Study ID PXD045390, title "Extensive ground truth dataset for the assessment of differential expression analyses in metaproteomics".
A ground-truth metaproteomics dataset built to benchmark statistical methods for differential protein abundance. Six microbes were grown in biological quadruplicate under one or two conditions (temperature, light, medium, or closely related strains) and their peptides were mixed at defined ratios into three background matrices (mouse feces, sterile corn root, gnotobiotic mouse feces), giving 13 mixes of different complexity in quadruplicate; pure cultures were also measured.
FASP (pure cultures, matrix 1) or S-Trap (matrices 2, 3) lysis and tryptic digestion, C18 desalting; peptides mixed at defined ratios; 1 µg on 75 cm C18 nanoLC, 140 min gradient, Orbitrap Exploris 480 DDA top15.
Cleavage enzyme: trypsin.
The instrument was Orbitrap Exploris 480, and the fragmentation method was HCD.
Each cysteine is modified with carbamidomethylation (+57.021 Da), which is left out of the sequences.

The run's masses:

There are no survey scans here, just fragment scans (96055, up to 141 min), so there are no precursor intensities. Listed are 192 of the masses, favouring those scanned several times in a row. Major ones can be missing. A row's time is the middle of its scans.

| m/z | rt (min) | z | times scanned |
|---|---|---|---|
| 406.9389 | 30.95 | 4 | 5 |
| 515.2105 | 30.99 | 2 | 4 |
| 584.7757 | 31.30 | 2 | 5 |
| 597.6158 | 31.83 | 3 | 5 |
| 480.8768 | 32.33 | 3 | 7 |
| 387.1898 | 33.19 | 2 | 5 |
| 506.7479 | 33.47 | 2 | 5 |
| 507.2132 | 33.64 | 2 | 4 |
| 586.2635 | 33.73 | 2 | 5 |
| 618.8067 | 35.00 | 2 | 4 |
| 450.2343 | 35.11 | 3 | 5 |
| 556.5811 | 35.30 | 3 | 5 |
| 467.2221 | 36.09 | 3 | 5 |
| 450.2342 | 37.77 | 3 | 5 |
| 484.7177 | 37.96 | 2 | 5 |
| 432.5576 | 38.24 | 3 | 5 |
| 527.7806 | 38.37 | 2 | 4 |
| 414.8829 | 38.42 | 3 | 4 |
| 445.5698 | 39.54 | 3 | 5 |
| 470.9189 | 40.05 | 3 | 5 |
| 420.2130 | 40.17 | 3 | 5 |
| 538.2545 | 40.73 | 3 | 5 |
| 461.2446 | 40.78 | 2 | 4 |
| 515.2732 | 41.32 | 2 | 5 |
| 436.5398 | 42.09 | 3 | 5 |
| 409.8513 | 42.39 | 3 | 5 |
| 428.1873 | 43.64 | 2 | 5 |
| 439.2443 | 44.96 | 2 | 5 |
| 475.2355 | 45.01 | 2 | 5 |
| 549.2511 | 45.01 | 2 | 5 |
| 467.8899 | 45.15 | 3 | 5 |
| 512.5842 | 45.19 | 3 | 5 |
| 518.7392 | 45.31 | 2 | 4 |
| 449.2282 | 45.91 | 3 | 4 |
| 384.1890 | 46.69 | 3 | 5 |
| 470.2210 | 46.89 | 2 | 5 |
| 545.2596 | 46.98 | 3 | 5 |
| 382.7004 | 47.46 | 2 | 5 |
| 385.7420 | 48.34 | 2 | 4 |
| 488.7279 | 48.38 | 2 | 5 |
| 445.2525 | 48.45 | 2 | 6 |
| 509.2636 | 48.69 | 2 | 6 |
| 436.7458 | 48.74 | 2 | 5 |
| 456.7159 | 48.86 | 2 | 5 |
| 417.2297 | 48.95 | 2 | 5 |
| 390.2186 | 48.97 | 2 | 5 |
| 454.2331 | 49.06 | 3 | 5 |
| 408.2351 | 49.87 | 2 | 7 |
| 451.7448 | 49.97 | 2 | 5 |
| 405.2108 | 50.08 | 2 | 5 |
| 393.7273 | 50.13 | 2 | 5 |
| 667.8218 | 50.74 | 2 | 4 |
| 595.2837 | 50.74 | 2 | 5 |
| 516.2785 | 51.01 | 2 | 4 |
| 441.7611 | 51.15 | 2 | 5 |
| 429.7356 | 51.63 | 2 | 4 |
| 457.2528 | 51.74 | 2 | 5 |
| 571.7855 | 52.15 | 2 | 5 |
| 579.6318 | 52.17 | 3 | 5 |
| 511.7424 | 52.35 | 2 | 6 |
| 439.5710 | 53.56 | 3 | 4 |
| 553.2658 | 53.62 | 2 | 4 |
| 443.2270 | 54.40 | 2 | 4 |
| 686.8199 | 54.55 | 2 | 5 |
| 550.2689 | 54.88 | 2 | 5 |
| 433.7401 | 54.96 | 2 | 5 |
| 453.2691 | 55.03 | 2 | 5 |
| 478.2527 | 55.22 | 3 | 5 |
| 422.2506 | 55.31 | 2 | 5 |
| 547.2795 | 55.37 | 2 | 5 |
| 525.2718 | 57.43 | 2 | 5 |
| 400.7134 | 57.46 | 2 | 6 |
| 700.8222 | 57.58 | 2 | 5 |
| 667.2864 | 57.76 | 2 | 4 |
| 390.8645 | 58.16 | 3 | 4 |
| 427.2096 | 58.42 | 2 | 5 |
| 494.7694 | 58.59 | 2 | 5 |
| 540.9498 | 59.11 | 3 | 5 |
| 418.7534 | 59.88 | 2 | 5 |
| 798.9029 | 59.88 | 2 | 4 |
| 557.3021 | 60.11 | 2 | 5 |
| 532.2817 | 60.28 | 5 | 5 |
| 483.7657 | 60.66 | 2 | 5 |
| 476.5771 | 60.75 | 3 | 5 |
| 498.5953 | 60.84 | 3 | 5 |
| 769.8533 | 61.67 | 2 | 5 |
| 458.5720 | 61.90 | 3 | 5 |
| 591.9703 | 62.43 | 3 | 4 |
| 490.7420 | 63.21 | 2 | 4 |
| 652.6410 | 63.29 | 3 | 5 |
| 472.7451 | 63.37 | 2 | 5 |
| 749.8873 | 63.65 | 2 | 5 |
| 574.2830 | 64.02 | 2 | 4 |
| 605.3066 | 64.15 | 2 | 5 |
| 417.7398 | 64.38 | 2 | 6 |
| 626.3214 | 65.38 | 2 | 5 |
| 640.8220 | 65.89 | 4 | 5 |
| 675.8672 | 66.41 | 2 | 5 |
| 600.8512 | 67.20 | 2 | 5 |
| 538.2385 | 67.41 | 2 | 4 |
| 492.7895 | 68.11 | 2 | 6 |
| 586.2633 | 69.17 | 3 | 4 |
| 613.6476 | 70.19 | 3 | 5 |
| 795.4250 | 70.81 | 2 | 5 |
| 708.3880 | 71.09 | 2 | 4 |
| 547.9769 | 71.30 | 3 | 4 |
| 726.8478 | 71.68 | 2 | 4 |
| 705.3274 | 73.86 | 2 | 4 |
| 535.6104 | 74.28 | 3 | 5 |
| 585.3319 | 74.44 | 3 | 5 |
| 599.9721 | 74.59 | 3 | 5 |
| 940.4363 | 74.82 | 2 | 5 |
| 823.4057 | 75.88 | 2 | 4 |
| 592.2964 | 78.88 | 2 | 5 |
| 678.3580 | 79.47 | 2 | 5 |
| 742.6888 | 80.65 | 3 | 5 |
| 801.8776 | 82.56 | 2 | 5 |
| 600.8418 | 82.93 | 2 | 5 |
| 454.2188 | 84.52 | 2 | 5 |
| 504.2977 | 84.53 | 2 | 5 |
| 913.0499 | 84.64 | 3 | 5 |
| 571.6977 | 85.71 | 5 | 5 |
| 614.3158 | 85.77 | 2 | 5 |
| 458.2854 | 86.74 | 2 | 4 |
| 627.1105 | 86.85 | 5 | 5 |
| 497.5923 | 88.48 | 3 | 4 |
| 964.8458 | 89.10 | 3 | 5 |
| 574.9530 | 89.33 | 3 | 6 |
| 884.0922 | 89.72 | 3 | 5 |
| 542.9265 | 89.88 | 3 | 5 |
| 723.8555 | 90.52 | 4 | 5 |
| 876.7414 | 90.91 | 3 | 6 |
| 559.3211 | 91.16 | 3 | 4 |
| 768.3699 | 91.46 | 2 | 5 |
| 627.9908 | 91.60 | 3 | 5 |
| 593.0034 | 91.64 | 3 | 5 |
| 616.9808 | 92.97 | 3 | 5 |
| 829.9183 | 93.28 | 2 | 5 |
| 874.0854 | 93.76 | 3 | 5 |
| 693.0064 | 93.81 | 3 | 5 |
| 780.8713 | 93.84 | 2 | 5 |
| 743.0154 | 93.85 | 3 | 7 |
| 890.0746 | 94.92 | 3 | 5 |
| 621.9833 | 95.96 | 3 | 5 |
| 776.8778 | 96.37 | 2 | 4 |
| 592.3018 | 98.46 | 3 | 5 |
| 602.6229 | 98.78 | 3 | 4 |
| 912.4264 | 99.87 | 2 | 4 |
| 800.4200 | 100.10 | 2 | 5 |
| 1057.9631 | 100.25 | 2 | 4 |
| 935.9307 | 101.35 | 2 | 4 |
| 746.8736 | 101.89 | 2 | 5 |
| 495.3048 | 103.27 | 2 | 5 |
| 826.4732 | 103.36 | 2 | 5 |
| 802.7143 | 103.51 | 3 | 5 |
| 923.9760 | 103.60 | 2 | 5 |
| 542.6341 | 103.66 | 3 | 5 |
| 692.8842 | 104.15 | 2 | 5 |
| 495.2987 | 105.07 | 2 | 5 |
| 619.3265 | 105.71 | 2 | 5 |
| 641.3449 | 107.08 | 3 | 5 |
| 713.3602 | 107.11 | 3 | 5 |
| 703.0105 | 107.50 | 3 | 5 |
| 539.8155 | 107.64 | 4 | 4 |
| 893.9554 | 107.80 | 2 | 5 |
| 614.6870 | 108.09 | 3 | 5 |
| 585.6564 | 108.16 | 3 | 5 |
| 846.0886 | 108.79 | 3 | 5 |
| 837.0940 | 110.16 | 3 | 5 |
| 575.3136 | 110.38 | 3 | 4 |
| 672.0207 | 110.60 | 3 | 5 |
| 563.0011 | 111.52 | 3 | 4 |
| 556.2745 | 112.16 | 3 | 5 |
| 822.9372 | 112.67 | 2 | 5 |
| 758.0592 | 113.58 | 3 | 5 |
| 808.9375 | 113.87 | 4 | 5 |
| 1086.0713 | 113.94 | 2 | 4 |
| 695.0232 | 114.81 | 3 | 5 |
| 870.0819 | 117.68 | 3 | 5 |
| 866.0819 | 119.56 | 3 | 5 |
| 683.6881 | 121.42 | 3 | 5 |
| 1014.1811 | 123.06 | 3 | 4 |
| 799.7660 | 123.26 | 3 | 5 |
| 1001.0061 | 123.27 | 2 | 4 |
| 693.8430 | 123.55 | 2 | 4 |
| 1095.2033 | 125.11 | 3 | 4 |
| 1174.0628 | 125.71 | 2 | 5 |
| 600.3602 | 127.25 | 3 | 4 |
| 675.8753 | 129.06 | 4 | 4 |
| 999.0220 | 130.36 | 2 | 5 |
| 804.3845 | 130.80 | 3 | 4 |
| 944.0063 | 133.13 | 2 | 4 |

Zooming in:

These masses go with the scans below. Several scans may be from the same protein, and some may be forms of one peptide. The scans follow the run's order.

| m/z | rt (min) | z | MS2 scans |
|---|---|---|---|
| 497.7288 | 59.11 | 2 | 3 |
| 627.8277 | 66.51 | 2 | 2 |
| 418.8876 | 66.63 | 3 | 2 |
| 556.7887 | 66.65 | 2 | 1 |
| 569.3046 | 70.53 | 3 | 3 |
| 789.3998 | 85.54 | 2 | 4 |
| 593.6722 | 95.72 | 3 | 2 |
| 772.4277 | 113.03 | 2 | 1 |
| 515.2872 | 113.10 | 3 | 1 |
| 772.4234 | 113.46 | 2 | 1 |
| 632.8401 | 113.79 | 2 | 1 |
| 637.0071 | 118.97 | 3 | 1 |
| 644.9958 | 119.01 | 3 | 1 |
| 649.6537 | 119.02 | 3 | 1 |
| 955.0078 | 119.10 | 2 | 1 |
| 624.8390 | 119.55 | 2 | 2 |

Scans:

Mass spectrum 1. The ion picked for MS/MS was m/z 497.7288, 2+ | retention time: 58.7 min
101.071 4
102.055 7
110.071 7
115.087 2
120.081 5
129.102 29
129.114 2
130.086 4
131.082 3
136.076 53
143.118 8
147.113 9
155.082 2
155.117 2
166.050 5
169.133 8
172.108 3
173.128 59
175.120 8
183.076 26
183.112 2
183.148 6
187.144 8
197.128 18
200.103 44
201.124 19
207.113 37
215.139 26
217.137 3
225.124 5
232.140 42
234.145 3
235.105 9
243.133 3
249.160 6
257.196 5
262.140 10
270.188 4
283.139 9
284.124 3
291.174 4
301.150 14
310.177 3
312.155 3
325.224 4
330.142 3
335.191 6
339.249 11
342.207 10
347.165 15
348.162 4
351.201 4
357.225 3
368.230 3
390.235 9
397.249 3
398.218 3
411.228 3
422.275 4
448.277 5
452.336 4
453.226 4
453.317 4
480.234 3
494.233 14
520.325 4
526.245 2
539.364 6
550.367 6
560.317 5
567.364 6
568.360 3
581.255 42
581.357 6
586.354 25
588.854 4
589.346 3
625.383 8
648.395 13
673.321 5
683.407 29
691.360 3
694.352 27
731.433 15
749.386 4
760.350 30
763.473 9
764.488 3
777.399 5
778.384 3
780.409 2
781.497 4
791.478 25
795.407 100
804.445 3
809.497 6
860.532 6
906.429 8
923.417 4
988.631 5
Best hit: AYSFDTYK (very strong)
Source protein: Probable cytosol aminopeptidase (pepA, Q1MIZ4, Rhizobium johnstonii)
Interpreted peaks: [(120.081, "imm(F)"), (129.102, "y1-18"), (130.086, "y1-17"), (136.076, "imm(Y)"), (147.113, "y1"), (207.113, "a2"), (235.105, "b2"), (310.177, "y2"), (411.228, "y3"), (526.245, "y4"), (673.321, "y5"), (760.350, "y6"), (923.417, "y7")]
Likely interfering peptide: TVM(+15.99)SILTSK, charge 2, m/z 498.27; its peaks: b2 201.124, y2 234.145, y3 335.191, b3 348.162, y4 448.277, y6 648.395

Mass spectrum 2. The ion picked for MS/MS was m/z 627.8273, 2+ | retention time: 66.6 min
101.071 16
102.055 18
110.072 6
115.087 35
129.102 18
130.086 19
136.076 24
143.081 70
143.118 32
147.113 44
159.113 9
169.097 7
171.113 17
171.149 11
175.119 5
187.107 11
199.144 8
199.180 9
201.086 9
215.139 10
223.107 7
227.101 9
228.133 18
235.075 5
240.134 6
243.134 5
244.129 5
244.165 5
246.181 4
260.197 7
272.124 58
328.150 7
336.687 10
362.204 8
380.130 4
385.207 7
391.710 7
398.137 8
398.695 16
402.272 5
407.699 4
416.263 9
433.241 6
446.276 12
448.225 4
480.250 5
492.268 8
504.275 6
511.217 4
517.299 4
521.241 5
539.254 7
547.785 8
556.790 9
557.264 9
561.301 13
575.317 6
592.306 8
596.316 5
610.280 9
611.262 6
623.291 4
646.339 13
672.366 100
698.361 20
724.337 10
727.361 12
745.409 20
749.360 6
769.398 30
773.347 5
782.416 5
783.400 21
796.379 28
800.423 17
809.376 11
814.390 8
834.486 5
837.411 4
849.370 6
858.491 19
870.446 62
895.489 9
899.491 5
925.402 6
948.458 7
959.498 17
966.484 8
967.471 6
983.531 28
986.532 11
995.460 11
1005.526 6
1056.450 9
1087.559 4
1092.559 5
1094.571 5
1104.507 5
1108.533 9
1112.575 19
Best hit: AAELTAHDWLK (very strong)
Source protein: Probable cytosol aminopeptidase (pepA, Q1MIZ4, Rhizobium johnstonii)
Interpreted peaks: [(102.055, "imm(E)"), (110.072, "imm(H)"), (115.087, "a2"), (129.102, "y1-18"), (130.086, "y1-17"), (143.081, "b2"), (147.113, "y1"), (244.129, "a3"), (260.197, "y2"), (272.124, "b3"), (385.207, "b4"), (446.276, "y3"), (492.268, "y8^2"), (547.785, "y9-18^2"), (556.790, "y9^2"), (561.301, "y4"), (592.306, "y10^2"), (698.361, "y5"), (769.398, "y6"), (809.376, "b8"), (870.446, "y7"), (983.531, "y8"), (995.460, "b9"), (1094.571, "y9-18"), (1108.533, "b10"), (1112.575, "y9")]
Likely interfering peptide: AVPETASAAVSVQPAAASGAK, charge 3, m/z 628.33; its peaks: b2 171.113, y4 362.204, y5 433.241, y6 504.275, y7 575.317, y8 672.366, b8 727.361, y9 800.423, y10 899.491, y11 986.532

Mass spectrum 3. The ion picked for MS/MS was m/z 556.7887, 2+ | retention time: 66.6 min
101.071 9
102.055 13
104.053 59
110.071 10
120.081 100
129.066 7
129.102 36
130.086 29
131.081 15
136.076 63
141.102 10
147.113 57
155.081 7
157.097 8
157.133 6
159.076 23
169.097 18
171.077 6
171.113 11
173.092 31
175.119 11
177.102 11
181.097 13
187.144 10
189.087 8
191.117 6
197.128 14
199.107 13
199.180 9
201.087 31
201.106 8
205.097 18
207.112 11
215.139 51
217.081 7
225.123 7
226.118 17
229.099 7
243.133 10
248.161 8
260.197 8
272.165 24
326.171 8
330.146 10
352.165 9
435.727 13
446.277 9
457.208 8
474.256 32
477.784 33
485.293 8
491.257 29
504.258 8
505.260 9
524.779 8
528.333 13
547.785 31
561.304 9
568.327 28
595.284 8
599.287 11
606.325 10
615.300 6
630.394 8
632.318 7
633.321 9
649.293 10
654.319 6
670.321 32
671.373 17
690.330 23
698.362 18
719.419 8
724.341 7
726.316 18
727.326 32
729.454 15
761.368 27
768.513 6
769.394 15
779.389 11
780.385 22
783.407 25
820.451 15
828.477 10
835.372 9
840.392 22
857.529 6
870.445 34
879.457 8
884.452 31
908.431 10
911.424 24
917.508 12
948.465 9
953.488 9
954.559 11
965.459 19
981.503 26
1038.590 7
Compared with scan 2, this peptide measures about 142.08 Da lighter. The peaks in common include that scan's y1, y2, y3, y4, y5, y6 and y7. Shifted by that mass: scan 2's b4 to 243.133 (b2 here).
Best hit: ELTAHDWLK (very strong)
Source protein: Probable cytosol aminopeptidase (pepA, Q1MIZ4, Rhizobium johnstonii)
Interpreted peaks: [(102.055, "a1"), (110.071, "imm(H)"), (129.102, "y1-18"), (130.086, "y1-17"), (147.113, "y1"), (215.139, "a2"), (225.123, "b2-18"), (243.133, "b2"), (260.197, "y2"), (326.171, "b3-18"), (435.727, "y7^2"), (446.277, "y3"), (547.785, "prec-18^2"), (561.304, "y4"), (649.293, "b6-18"), (698.362, "y5"), (769.394, "y6"), (835.372, "b7-18"), (870.445, "y7"), (948.465, "b8-18")]

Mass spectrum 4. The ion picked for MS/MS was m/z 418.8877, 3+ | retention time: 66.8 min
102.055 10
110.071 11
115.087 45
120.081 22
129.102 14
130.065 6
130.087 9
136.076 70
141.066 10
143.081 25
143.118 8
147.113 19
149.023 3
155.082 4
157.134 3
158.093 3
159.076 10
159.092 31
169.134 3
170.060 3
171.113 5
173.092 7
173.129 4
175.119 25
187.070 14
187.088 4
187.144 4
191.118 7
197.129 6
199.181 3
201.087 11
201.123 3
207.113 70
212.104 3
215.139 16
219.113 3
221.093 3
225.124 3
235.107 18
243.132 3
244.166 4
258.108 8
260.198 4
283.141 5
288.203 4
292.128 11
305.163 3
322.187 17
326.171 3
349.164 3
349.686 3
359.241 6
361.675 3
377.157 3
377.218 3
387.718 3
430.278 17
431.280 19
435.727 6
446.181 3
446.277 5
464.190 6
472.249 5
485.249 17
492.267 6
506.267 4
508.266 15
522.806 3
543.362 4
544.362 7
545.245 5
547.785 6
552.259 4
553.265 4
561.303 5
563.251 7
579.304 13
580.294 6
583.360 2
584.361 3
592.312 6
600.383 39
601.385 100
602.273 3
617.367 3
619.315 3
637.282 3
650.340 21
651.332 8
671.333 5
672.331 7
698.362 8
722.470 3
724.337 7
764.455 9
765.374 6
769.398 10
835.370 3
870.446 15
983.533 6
Same neutral mass as scan 2, at another charge and at about the same time. Recurring here: that scan's y3, y4, y5, y6, y7, y8, y8^2 and y10^2.
Best hit: AAELTAHDWLK (very strong)
Source protein: Probable cytosol aminopeptidase (pepA, Q1MIZ4, Rhizobium johnstonii)
Interpreted peaks: [(102.055, "imm(E)"), (110.071, "imm(H)"), (115.087, "a2"), (129.102, "y1-18"), (130.087, "y1-17"), (143.081, "b2"), (147.113, "y1"), (159.092, "imm(W)"), (260.198, "y2"), (349.686, "y5^2"), (435.727, "y7^2"), (446.277, "y3"), (492.267, "y8^2"), (547.785, "y9-18^2"), (552.259, "HDWL internal"), (561.303, "y4"), (592.312, "y10^2"), (698.362, "y5"), (769.398, "y6"), (870.446, "y7"), (983.533, "y8")]

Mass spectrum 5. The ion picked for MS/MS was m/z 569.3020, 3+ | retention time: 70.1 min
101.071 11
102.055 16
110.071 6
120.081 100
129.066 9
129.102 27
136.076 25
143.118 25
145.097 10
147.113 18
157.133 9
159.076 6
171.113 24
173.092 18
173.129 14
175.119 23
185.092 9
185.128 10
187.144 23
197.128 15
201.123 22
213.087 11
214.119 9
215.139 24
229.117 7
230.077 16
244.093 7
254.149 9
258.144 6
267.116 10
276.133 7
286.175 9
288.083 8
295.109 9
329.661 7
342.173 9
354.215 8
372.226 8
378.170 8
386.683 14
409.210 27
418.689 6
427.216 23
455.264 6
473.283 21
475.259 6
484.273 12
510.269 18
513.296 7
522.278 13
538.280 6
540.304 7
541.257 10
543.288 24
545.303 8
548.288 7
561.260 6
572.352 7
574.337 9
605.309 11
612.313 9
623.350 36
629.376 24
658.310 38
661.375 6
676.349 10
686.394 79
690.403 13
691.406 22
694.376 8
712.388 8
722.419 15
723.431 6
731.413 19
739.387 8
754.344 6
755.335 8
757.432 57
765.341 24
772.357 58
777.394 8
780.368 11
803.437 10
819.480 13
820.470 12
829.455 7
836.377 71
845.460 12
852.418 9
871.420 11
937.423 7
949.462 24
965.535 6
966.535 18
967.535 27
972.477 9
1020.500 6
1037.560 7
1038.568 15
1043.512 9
Best hit: KAFSDSEAIAGGVNLAR (very strong)
Source protein: Probable cytosol aminopeptidase (pepA, Q1MIZ4, Rhizobium johnstonii)
Interpreted peaks: [(102.055, "imm(E)"), (120.081, "imm(F)"), (175.119, "y1"), (214.119, "GGV internal"), (418.689, "b8^2"), (473.283, "y4"), (572.352, "y5"), (629.376, "y6"), (686.394, "y7"), (757.432, "y8"), (765.341, "b7"), (836.377, "b8"), (949.462, "b9"), (1020.500, "b10")]
Likely interfering peptide: DGDQVITAYR, charge 2, m/z 569.28; its peaks: b3 288.083, y4 510.269, y5 623.350, y6 722.419

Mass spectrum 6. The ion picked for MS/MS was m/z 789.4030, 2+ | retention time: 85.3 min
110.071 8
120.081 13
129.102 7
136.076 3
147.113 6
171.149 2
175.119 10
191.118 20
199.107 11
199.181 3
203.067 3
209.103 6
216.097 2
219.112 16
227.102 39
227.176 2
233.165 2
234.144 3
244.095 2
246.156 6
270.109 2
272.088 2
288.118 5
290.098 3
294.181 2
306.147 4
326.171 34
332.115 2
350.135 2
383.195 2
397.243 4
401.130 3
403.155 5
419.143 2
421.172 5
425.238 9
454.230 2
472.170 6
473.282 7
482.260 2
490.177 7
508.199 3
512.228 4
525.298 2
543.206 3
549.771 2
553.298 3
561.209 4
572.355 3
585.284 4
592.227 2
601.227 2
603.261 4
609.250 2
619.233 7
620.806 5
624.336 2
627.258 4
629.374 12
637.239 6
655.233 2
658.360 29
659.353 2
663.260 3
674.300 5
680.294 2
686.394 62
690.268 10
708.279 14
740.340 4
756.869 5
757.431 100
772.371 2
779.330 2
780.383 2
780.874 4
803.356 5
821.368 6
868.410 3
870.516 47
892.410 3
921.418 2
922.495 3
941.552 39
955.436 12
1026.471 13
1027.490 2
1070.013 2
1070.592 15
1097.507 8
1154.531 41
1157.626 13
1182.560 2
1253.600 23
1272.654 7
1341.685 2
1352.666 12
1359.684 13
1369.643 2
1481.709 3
Against scan 5, the neutral mass is about 128.09 Da lighter. Shared peaks include scan 5's y1, y4, y5, y6, y7 and y8. Shifted by that mass: that scan's b8 to 708.279 (b7 here), b9 to 821.368 (b8 here), b10 to 892.410 (b9 here).
Best hit: AFSDSEAIAGGVNLAR (very strong)
Source protein: Probable cytosol aminopeptidase (pepA, Q1MIZ4, Rhizobium johnstonii)
Interpreted peaks: [(120.081, "imm(F)"), (175.119, "y1"), (191.118, "a2"), (203.067, "SD internal"), (219.112, "b2"), (246.156, "y2"), (270.109, "SEA-18 internal"), (272.088, "SDS-18 internal"), (288.118, "SEA internal"), (290.098, "SDS internal"), (306.147, "b3"), (350.135, "FSD internal"), (419.143, "SDSE internal"), (421.172, "b4"), (473.282, "y4"), (508.199, "b5"), (572.355, "y5"), (619.233, "b6-18"), (629.374, "y6"), (686.394, "y7"), (690.268, "b7-18"), (708.279, "b7"), (757.431, "y8"), (803.356, "b8-18"), (821.368, "b8"), (870.516, "y9"), (892.410, "b9"), (941.552, "y10"), (1070.592, "y11"), (1157.626, "y12"), (1272.654, "y13"), (1341.685, "y14-18"), (1359.684, "y14")]

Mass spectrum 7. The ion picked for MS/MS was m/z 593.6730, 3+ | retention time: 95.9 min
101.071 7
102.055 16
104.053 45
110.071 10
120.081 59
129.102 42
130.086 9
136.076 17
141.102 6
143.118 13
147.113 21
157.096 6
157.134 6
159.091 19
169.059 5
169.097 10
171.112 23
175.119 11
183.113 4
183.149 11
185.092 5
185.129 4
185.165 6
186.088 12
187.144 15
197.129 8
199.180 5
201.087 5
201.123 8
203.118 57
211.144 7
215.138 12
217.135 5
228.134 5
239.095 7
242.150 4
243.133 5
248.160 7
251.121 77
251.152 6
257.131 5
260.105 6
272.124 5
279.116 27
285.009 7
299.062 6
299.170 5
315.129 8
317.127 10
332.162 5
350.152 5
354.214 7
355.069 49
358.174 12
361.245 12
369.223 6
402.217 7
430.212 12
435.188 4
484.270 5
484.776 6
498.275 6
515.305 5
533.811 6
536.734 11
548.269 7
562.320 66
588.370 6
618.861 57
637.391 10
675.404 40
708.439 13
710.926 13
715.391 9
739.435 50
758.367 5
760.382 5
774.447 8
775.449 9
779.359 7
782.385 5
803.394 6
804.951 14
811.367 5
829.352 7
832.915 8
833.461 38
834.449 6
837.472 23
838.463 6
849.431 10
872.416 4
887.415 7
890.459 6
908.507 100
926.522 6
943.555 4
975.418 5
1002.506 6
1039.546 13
Best hit: LGMGALLGVAQGSVRPPR (very strong)
Source protein: Probable cytosol aminopeptidase (pepA, Q1MIZ4, Rhizobium johnstonii)
Interpreted peaks: [(101.071, "imm(Q)"), (104.053, "imm(M)"), (143.118, "a2"), (171.112, "b2"), (175.119, "y1"), (228.134, "GVA internal"), (242.150, "GAL internal"), (260.105, "MGA internal"), (299.170, "VAQ internal"), (317.127, "GMGA internal"), (369.223, "y3"), (402.217, "a5"), (430.212, "b5"), (484.270, "y9^2"), (484.776, "y9^2 13C"), (533.811, "y10^2"), (562.320, "y11^2"), (618.861, "y12^2"), (675.404, "y13^2"), (710.926, "y14^2"), (739.435, "y15^2"), (804.951, "y16^2"), (833.461, "y17^2")]
Likely interfering peptide: FMAEAYILTK, charge 2, m/z 593.81; its peaks: y1 147.113, y2 248.160, b2 279.116, b3 350.152, y3 361.245, y5 637.391, y7 837.472, y8 908.507, y9 1039.546

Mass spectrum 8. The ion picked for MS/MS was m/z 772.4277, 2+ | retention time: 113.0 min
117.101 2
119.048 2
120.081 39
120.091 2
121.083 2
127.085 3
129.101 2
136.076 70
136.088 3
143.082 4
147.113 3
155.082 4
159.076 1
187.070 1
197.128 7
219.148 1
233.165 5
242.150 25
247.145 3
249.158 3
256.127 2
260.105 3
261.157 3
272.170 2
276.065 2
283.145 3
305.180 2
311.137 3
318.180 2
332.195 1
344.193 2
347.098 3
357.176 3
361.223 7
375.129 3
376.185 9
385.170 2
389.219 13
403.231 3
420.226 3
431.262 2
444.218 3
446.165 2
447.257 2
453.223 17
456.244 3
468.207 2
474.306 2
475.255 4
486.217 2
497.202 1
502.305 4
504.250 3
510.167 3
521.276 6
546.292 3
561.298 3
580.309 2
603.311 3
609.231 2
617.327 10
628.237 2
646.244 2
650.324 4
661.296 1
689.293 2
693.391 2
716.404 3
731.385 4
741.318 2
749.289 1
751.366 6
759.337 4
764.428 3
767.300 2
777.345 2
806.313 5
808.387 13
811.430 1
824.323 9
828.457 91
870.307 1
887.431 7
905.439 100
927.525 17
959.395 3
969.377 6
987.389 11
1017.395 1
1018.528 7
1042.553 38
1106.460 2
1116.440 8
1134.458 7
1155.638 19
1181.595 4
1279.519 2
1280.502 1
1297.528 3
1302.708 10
Best hit: AAVFIDVPGLTTSPR (very strong)
Source protein: Probable cytosol aminopeptidase (pepA, Q1MIZ4, Rhizobium johnstonii)
Interpreted peaks: [(120.081, "imm(F)"), (121.083, "imm(F) 13C"), (143.082, "b2"), (242.150, "b3"), (272.170, "y2"), (318.180, "AVF internal"), (361.223, "a4"), (376.185, "FID internal"), (389.219, "b4"), (431.262, "AVFI internal"), (474.306, "a5"), (475.255, "VFID internal"), (502.305, "b5"), (561.298, "y5"), (617.327, "b6"), (716.404, "b7"), (811.430, "y8-17"), (828.457, "y8"), (927.525, "y9"), (1042.553, "y10"), (1155.638, "y11"), (1302.708, "y12")]
Likely interfering peptide: VCDAYGTGYFYIPGTETCLK, charge 3, m/z 772.35; its peaks: y1 147.113, b2 260.105, y3 420.226, y4 521.276, b5 609.231, y6 751.366, b7 767.300, y7 808.387, b8 824.323, y8 905.439, b9 987.389, y9 1018.528, b10 1134.458

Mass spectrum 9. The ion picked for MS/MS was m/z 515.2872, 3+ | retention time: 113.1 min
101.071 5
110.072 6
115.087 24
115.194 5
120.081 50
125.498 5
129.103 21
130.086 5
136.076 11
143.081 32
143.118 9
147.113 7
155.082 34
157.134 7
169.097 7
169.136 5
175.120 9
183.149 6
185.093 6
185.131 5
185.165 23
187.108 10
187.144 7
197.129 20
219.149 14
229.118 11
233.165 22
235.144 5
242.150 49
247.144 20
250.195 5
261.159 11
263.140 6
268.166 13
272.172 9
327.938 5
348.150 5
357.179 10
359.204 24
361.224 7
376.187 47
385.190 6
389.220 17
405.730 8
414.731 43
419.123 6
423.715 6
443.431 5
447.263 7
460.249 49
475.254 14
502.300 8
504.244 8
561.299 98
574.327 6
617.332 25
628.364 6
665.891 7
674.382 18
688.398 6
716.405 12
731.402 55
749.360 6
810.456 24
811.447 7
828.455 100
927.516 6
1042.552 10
The same neutral mass as scan 8, at another charge and at about the same time. Recurring here: that scan's b5, b6, b7, y2, y5, y8, y9 and y10.
Best hit: AAVFIDVPGLTTSPR (very strong)
Source protein: Probable cytosol aminopeptidase (pepA, Q1MIZ4, Rhizobium johnstonii)
Interpreted peaks: [(115.087, "a2"), (120.081, "imm(F)"), (143.081, "b2"), (155.082, "PG internal"), (175.120, "y1"), (185.093, "SP internal"), (197.129, "VP internal"), (219.149, "VF-28 internal"), (229.118, "ID internal"), (233.165, "FI-28 internal"), (242.150, "b3"), (247.144, "VF internal"), (261.159, "FI internal"), (268.166, "PGL internal"), (272.172, "y2"), (359.204, "y3"), (361.224, "a4"), (376.187, "FID internal"), (389.220, "b4"), (405.730, "y8-18^2"), (414.731, "y8^2"), (460.249, "y4"), (475.254, "VFID internal"), (502.300, "b5"), (561.299, "y5"), (617.332, "b6"), (674.382, "y6"), (688.398, "a7"), (716.405, "b7"), (731.402, "y7"), (810.456, "y8-18"), (828.455, "y8"), (927.516, "y9"), (1042.552, "y10")]

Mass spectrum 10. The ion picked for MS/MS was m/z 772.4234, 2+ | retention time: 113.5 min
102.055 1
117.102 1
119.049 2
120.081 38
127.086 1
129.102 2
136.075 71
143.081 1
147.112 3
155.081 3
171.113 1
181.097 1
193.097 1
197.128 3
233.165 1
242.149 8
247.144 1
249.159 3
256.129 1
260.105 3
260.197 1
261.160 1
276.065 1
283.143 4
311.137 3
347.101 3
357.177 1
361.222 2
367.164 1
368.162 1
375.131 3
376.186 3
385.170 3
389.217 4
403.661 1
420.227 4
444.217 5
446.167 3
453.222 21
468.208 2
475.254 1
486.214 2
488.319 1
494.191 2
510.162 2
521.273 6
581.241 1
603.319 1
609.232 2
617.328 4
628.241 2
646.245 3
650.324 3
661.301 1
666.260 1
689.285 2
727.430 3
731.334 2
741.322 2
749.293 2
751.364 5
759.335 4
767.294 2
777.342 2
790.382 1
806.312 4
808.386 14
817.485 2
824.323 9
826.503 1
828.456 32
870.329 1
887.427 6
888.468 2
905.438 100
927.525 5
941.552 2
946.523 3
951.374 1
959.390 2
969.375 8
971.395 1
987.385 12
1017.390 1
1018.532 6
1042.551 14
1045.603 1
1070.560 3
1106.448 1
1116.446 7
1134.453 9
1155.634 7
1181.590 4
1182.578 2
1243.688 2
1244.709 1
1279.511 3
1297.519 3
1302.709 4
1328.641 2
The same neutral mass as scan 9, in a different charge state and at about the same time. Shared peaks include that scan's b2, b3, b4, b6, y8, y9 and y10.
Best hit: AAVFIDVPGLTTSPR (strong)
Source protein: Probable cytosol aminopeptidase (pepA, Q1MIZ4, Rhizobium johnstonii)
Interpreted peaks: [(120.081, "imm(F)"), (143.081, "b2"), (242.149, "b3"), (361.222, "a4"), (376.186, "FID internal"), (389.217, "b4"), (475.254, "VFID internal"), (617.328, "b6"), (828.456, "y8"), (927.525, "y9"), (1042.551, "y10"), (1155.634, "y11"), (1302.709, "y12")]
Likely interfering peptide: VCDAYGTGYFYIPGTETCLK, charge 3, m/z 772.35; its peaks: y1 147.112, b2 260.105, y2 260.197, b3 375.131, y3 420.227, b4 446.167, y4 521.273, b5 609.232, y6 751.364, y7 808.386, b8 824.323, y8 905.438, b9 987.385, b10 1134.453, y10 1181.590, b11 1297.519

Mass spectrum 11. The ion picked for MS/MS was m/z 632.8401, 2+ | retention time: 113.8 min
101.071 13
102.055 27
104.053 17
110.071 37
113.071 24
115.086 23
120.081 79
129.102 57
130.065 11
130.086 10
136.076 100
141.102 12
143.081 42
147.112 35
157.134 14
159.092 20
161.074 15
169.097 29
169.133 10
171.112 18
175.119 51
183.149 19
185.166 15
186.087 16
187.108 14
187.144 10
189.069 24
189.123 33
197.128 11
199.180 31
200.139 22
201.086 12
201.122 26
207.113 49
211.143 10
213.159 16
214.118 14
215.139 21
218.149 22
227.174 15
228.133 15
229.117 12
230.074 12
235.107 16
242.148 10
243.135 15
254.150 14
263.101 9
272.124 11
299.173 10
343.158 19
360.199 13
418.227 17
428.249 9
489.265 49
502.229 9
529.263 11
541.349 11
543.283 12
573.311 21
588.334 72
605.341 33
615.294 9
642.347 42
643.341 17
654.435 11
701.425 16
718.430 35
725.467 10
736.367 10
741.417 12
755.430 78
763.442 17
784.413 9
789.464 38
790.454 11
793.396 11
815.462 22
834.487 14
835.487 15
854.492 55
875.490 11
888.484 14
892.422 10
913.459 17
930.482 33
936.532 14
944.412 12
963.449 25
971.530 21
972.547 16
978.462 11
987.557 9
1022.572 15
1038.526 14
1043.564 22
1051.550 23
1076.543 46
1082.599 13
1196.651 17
Best hit: AAADFALGM(+15.99)LLR (very strong)
Source protein: Probable cytosol aminopeptidase (pepA, Q1MIZ4, Rhizobium johnstonii)
Interpreted peaks: [(104.053, "imm(M)"), (115.086, "a2"), (120.081, "imm(F)"), (143.081, "b2"), (175.119, "y1"), (214.118, "b3"), (605.341, "y5"), (718.430, "y6"), (725.467, "y7-64"), (789.464, "y7"), (936.532, "y8"), (987.557, "y9-64"), (1051.550, "y9")]
Likely interfering peptide: IKADDVIVIDNLVAAEAK, charge 3, m/z 633.02; its peaks: y1 147.112, y2 218.149, y4 418.227, b4 428.249, y5 489.265, y6 588.334, b6 642.347, b7 755.430, y8 815.462, b8 854.492, y9 930.482, y10 1043.564, b10 1082.599, b11 1196.651

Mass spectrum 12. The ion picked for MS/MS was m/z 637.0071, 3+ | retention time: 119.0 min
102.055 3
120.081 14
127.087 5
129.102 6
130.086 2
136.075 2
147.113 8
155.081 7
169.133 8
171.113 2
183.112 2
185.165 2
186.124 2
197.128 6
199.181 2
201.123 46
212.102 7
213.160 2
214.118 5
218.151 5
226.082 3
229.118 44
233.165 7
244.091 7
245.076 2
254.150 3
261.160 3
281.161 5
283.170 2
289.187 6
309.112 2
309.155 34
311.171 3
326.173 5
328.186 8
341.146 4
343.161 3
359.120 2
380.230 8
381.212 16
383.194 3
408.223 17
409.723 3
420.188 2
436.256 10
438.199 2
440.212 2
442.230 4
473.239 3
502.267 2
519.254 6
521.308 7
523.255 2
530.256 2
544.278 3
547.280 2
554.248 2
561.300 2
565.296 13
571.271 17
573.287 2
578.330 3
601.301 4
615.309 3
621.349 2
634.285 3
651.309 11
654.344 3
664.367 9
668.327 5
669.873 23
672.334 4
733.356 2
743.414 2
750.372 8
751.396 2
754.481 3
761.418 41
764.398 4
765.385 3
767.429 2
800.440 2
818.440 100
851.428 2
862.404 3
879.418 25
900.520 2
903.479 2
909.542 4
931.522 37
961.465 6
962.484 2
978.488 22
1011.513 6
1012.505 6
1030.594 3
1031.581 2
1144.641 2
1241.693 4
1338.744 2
Best hit: DLVNEPPNVLGPVEFAAK (very strong)
Source protein: Probable cytosol aminopeptidase (pepA, Q1MIZ4, Rhizobium johnstonii)
Interpreted peaks: [(102.055, "imm(E)"), (120.081, "imm(F)"), (127.087, "GP-28 internal"), (129.102, "y1-18"), (130.086, "y1-17"), (147.113, "y1"), (155.081, "GP internal"), (169.133, "PV-28 internal"), (171.113, "LG internal"), (185.165, "LV-28 internal"), (186.124, "VN-28 internal"), (197.128, "PV internal"), (201.123, "a2"), (212.102, "PN internal"), (213.160, "LV internal"), (214.118, "VN internal"), (218.151, "y2"), (226.082, "NE-18 internal"), (229.118, "b2"), (244.091, "NE internal"), (254.150, "GPV internal"), (289.187, "y3"), (309.155, "PPN internal"), (311.171, "PNV internal"), (326.173, "PVE internal"), (328.186, "b3"), (341.146, "NEP internal"), (343.161, "VNE internal"), (381.212, "y7^2"), (383.194, "GPVE internal"), (408.223, "PPNV internal"), (409.723, "y8^2"), (436.256, "y4"), (438.199, "NEPP internal"), (440.212, "VNEP internal"), (442.230, "b4"), (473.239, "PVEF internal"), (521.308, "PPNVL internal"), (544.278, "PVEFA internal"), (547.280, "y5-18"), (554.248, "b5-17"), (565.296, "y5"), (571.271, "b5"), (578.330, "PPNVLG internal"), (615.309, "PVEFAA internal"), (621.349, "y12^2"), (664.367, "y6"), (668.327, "b6"), (669.873, "y13^2"), (743.414, "y7-18"), (761.418, "y7"), (765.385, "b7"), (800.440, "y8-18"), (818.440, "y8"), (851.428, "a8"), (862.404, "b8-17"), (879.418, "b8"), (931.522, "y9"), (961.465, "b9-17"), (978.488, "b9"), (1030.594, "y10"), (1144.641, "y11"), (1241.693, "y12"), (1338.744, "y13")]

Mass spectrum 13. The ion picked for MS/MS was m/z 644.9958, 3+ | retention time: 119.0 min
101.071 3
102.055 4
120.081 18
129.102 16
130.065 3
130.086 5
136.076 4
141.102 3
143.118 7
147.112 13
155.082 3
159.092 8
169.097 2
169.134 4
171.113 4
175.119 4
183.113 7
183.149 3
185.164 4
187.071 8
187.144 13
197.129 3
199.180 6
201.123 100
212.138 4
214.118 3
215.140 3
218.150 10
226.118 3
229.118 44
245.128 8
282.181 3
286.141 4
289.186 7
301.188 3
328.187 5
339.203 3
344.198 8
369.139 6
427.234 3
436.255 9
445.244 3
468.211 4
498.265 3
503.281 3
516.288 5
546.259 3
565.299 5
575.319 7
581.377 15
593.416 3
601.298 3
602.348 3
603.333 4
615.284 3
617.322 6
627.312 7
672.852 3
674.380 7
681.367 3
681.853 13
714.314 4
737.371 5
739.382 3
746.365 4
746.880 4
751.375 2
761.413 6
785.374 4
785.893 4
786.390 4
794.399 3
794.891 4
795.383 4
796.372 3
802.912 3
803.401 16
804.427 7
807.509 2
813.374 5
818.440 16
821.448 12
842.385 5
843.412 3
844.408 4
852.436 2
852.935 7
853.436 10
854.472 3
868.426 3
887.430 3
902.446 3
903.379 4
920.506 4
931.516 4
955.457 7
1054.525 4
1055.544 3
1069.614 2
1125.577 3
Relative to scan 12, this peptide measures about 23.97 Da heavier. Shared peaks include that scan's y1, y2, y3, y4, y5, y7, y8 and y9. Moved by the same mass: that scan's b8 to 903.379.
Best hit: DLVNEPPNVLGPVEFAAK, carrying an aluminium ion in place of three protons (+23.958 Da) at an undetermined site (strong)
Source protein: Probable cytosol aminopeptidase (pepA, Q1MIZ4, Rhizobium johnstonii)
Interpreted peaks: [(102.055, "imm(E)"), (120.081, "imm(F)"), (129.102, "y1-18"), (130.086, "y1-17"), (143.118, "LG-28 internal"), (147.112, "y1"), (155.082, "GP internal"), (169.134, "PV-28 internal"), (171.113, "LG internal"), (197.129, "PV internal"), (201.123, "a2"), (214.118, "VN internal"), (218.150, "y2"), (229.118, "b2"), (289.186, "y3"), (328.187, "b3"), (436.255, "y4"), (565.299, "y5"), (737.371, "y14-18^2"), (746.365, "y14^2"), (761.413, "y7"), (794.399, "y15-18^2"), (794.891, "y15-17^2"), (803.401, "y15^2"), (818.440, "y8"), (844.408, "y16-17^2"), (852.935, "y16^2"), (853.436, "y16^2 13C"), (903.379, "b8"), (931.516, "y9")]

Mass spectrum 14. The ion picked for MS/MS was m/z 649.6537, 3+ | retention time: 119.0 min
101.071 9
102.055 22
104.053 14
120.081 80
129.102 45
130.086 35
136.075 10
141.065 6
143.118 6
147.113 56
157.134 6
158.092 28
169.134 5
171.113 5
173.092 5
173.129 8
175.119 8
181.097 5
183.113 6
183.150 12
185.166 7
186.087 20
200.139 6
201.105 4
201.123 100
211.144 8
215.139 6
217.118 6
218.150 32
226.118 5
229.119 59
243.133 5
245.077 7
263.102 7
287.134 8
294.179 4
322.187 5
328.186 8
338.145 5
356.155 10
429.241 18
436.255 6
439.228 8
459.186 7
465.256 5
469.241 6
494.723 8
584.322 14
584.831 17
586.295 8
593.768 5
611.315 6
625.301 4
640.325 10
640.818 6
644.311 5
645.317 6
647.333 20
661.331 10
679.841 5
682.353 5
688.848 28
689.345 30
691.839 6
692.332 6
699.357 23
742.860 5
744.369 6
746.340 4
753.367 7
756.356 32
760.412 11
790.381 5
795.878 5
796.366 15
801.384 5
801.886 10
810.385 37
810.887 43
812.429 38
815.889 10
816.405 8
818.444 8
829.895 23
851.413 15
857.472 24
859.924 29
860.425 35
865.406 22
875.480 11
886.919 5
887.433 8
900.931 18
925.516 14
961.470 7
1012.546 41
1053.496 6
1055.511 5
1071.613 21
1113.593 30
Best hit: none found

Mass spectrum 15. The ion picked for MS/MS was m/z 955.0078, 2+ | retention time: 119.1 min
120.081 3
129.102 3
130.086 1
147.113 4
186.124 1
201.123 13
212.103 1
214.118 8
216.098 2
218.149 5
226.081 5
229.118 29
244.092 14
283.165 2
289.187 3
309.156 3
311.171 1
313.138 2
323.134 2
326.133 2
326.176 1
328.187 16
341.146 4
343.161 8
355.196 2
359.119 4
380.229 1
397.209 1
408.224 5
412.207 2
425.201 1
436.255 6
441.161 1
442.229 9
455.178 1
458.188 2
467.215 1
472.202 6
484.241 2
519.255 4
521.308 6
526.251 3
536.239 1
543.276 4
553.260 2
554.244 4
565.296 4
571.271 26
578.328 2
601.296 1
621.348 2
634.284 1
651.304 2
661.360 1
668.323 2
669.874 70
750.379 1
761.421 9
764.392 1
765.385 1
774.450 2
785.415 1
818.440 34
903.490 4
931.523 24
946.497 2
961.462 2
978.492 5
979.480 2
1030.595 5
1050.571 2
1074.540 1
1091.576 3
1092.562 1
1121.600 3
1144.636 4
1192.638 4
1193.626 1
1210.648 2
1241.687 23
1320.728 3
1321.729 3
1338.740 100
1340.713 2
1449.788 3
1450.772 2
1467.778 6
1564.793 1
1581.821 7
The same neutral mass as scan 12, at another charge and at about the same time. Recurring here: scan 12's y8, y9, y10, y11, y12, y12^2, y13 and y13^2.
Best hit: DLVNEPPNVLGPVEFAAK (very strong)
Source protein: Probable cytosol aminopeptidase (pepA, Q1MIZ4, Rhizobium johnstonii)
Interpreted peaks: [(120.081, "imm(F)"), (129.102, "y1-18"), (130.086, "y1-17"), (147.113, "y1"), (186.124, "VN-28 internal"), (201.123, "a2"), (212.103, "PN internal"), (214.118, "VN internal"), (216.098, "NE-28 internal"), (218.149, "y2"), (226.081, "NE-18 internal"), (229.118, "b2"), (244.092, "NE internal"), (289.187, "y3"), (309.156, "PPN internal"), (311.171, "PNV internal"), (323.134, "NEP-18 internal"), (328.187, "b3"), (341.146, "NEP internal"), (343.161, "VNE internal"), (408.224, "PPNV internal"), (425.201, "b4-17"), (436.255, "y4"), (442.229, "b4"), (521.308, "PPNVL internal"), (543.276, "a5"), (553.260, "b5-18"), (554.244, "b5-17"), (565.296, "y5"), (571.271, "b5"), (578.328, "PPNVLG internal"), (621.348, "y12^2"), (651.304, "b6-17"), (661.360, "y13-17^2"), (668.323, "b6"), (669.874, "y13^2"), (761.421, "y7"), (818.440, "y8"), (931.523, "y9"), (946.497, "prec-17^2"), (961.462, "b9-17"), (978.492, "b9"), (1030.595, "y10"), (1074.540, "b10-17"), (1091.576, "b10"), (1144.636, "y11"), (1241.687, "y12"), (1320.728, "y13-18"), (1321.729, "y13-18 13C"), (1338.740, "y13"), (1467.778, "y14"), (1564.793, "y15-17"), (1581.821, "y15")]

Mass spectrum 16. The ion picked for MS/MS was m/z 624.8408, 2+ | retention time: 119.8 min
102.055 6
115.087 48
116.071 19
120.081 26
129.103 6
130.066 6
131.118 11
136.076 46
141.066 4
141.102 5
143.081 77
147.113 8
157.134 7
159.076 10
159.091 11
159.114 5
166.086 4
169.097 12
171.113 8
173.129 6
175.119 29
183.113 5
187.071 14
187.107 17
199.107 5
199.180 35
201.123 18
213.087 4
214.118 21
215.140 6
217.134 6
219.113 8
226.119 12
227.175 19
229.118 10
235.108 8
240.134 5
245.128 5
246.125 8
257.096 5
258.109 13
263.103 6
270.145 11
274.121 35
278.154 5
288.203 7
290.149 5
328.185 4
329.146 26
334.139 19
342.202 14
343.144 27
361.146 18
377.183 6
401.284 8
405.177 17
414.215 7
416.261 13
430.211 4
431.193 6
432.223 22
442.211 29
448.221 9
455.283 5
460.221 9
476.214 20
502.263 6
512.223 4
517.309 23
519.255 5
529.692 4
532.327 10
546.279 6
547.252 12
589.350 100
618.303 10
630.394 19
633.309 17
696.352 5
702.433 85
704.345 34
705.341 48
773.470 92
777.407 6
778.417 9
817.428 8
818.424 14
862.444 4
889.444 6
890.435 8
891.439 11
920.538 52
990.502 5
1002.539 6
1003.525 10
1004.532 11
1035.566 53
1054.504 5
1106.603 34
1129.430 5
Compared with scan 11, this peptide measures about 16.00 Da lighter. The peaks in common include scan 11's b2, b3 and y1. Moved by the same mass: that scan's y5 to 589.350, y6 to 702.433, y7 to 773.470, y8 to 920.538, y9 to 1035.566.
Best hit: AAADFALGMLLR (very strong)
Source protein: Probable cytosol aminopeptidase (pepA, Q1MIZ4, Rhizobium johnstonii)
Interpreted peaks: [(115.087, "a2"), (120.081, "imm(F)"), (143.081, "b2"), (159.076, "AD-28 internal"), (171.113, "LG internal"), (175.119, "y1"), (187.071, "AD internal"), (199.180, "LL-28 internal"), (214.118, "b3"), (219.113, "FA internal"), (227.175, "LL internal"), (235.108, "DF-28 internal"), (258.109, "AAD internal"), (263.103, "DF internal"), (288.203, "y2"), (329.146, "b4"), (334.139, "ADF internal"), (401.284, "y3"), (405.177, "AADF internal"), (448.221, "a5"), (476.214, "b5"), (519.255, "a6"), (532.327, "y4"), (547.252, "b6"), (589.350, "y5"), (702.433, "y6"), (773.470, "y7"), (920.538, "y8"), (1035.566, "y9"), (1106.603, "y10")]
Likely interfering peptide: LSGFEIENYLASGQWR, charge 3, m/z 623.97; its peaks: b2 201.123, y4 546.279, y5 633.309, y6 704.345, y7 817.428

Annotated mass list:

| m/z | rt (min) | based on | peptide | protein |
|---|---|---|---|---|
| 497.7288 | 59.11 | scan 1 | AYSFDTYK | pepA |
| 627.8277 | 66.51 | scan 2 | AAELTAHDWLK | pepA |
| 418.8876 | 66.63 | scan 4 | AAELTAHDWLK | pepA |
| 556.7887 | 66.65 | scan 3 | ELTAHDWLK | pepA |
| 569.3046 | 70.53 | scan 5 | KAFSDSEAIAGGVNLAR | pepA |
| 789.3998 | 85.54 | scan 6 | AFSDSEAIAGGVNLAR | pepA |
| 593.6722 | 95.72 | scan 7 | LGMGALLGVAQGSVRPPR | pepA |
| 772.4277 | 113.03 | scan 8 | AAVFIDVPGLTTSPR | pepA |
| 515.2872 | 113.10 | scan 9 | AAVFIDVPGLTTSPR | pepA |
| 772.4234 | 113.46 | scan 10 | AAVFIDVPGLTTSPR | pepA |
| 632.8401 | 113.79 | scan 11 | AAADFALGM(+15.99)LLR | pepA |
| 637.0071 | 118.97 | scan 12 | DLVNEPPNVLGPVEFAAK | pepA |
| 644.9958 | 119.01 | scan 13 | DLVNEPPNVLGPVEFAAK, carrying an aluminium ion in place of three protons (+23.958 Da) at an undetermined site | pepA |
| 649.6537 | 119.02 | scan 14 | unassigned | - |
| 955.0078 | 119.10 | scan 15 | DLVNEPPNVLGPVEFAAK | pepA |
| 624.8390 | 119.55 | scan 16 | AAADFALGMLLR | pepA |

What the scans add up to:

- Scans 1, 2, 3, 4, 5, 6, 7, 8, 9, 10, 11, 12, 13, 15 and 16: 9 peptides of Probable cytosol aminopeptidase (pepA, Q1MIZ4, Rhizobium johnstonii). These scans cover residues 81-91, 106-140, 168-202 and 224-241 of its 496 residues.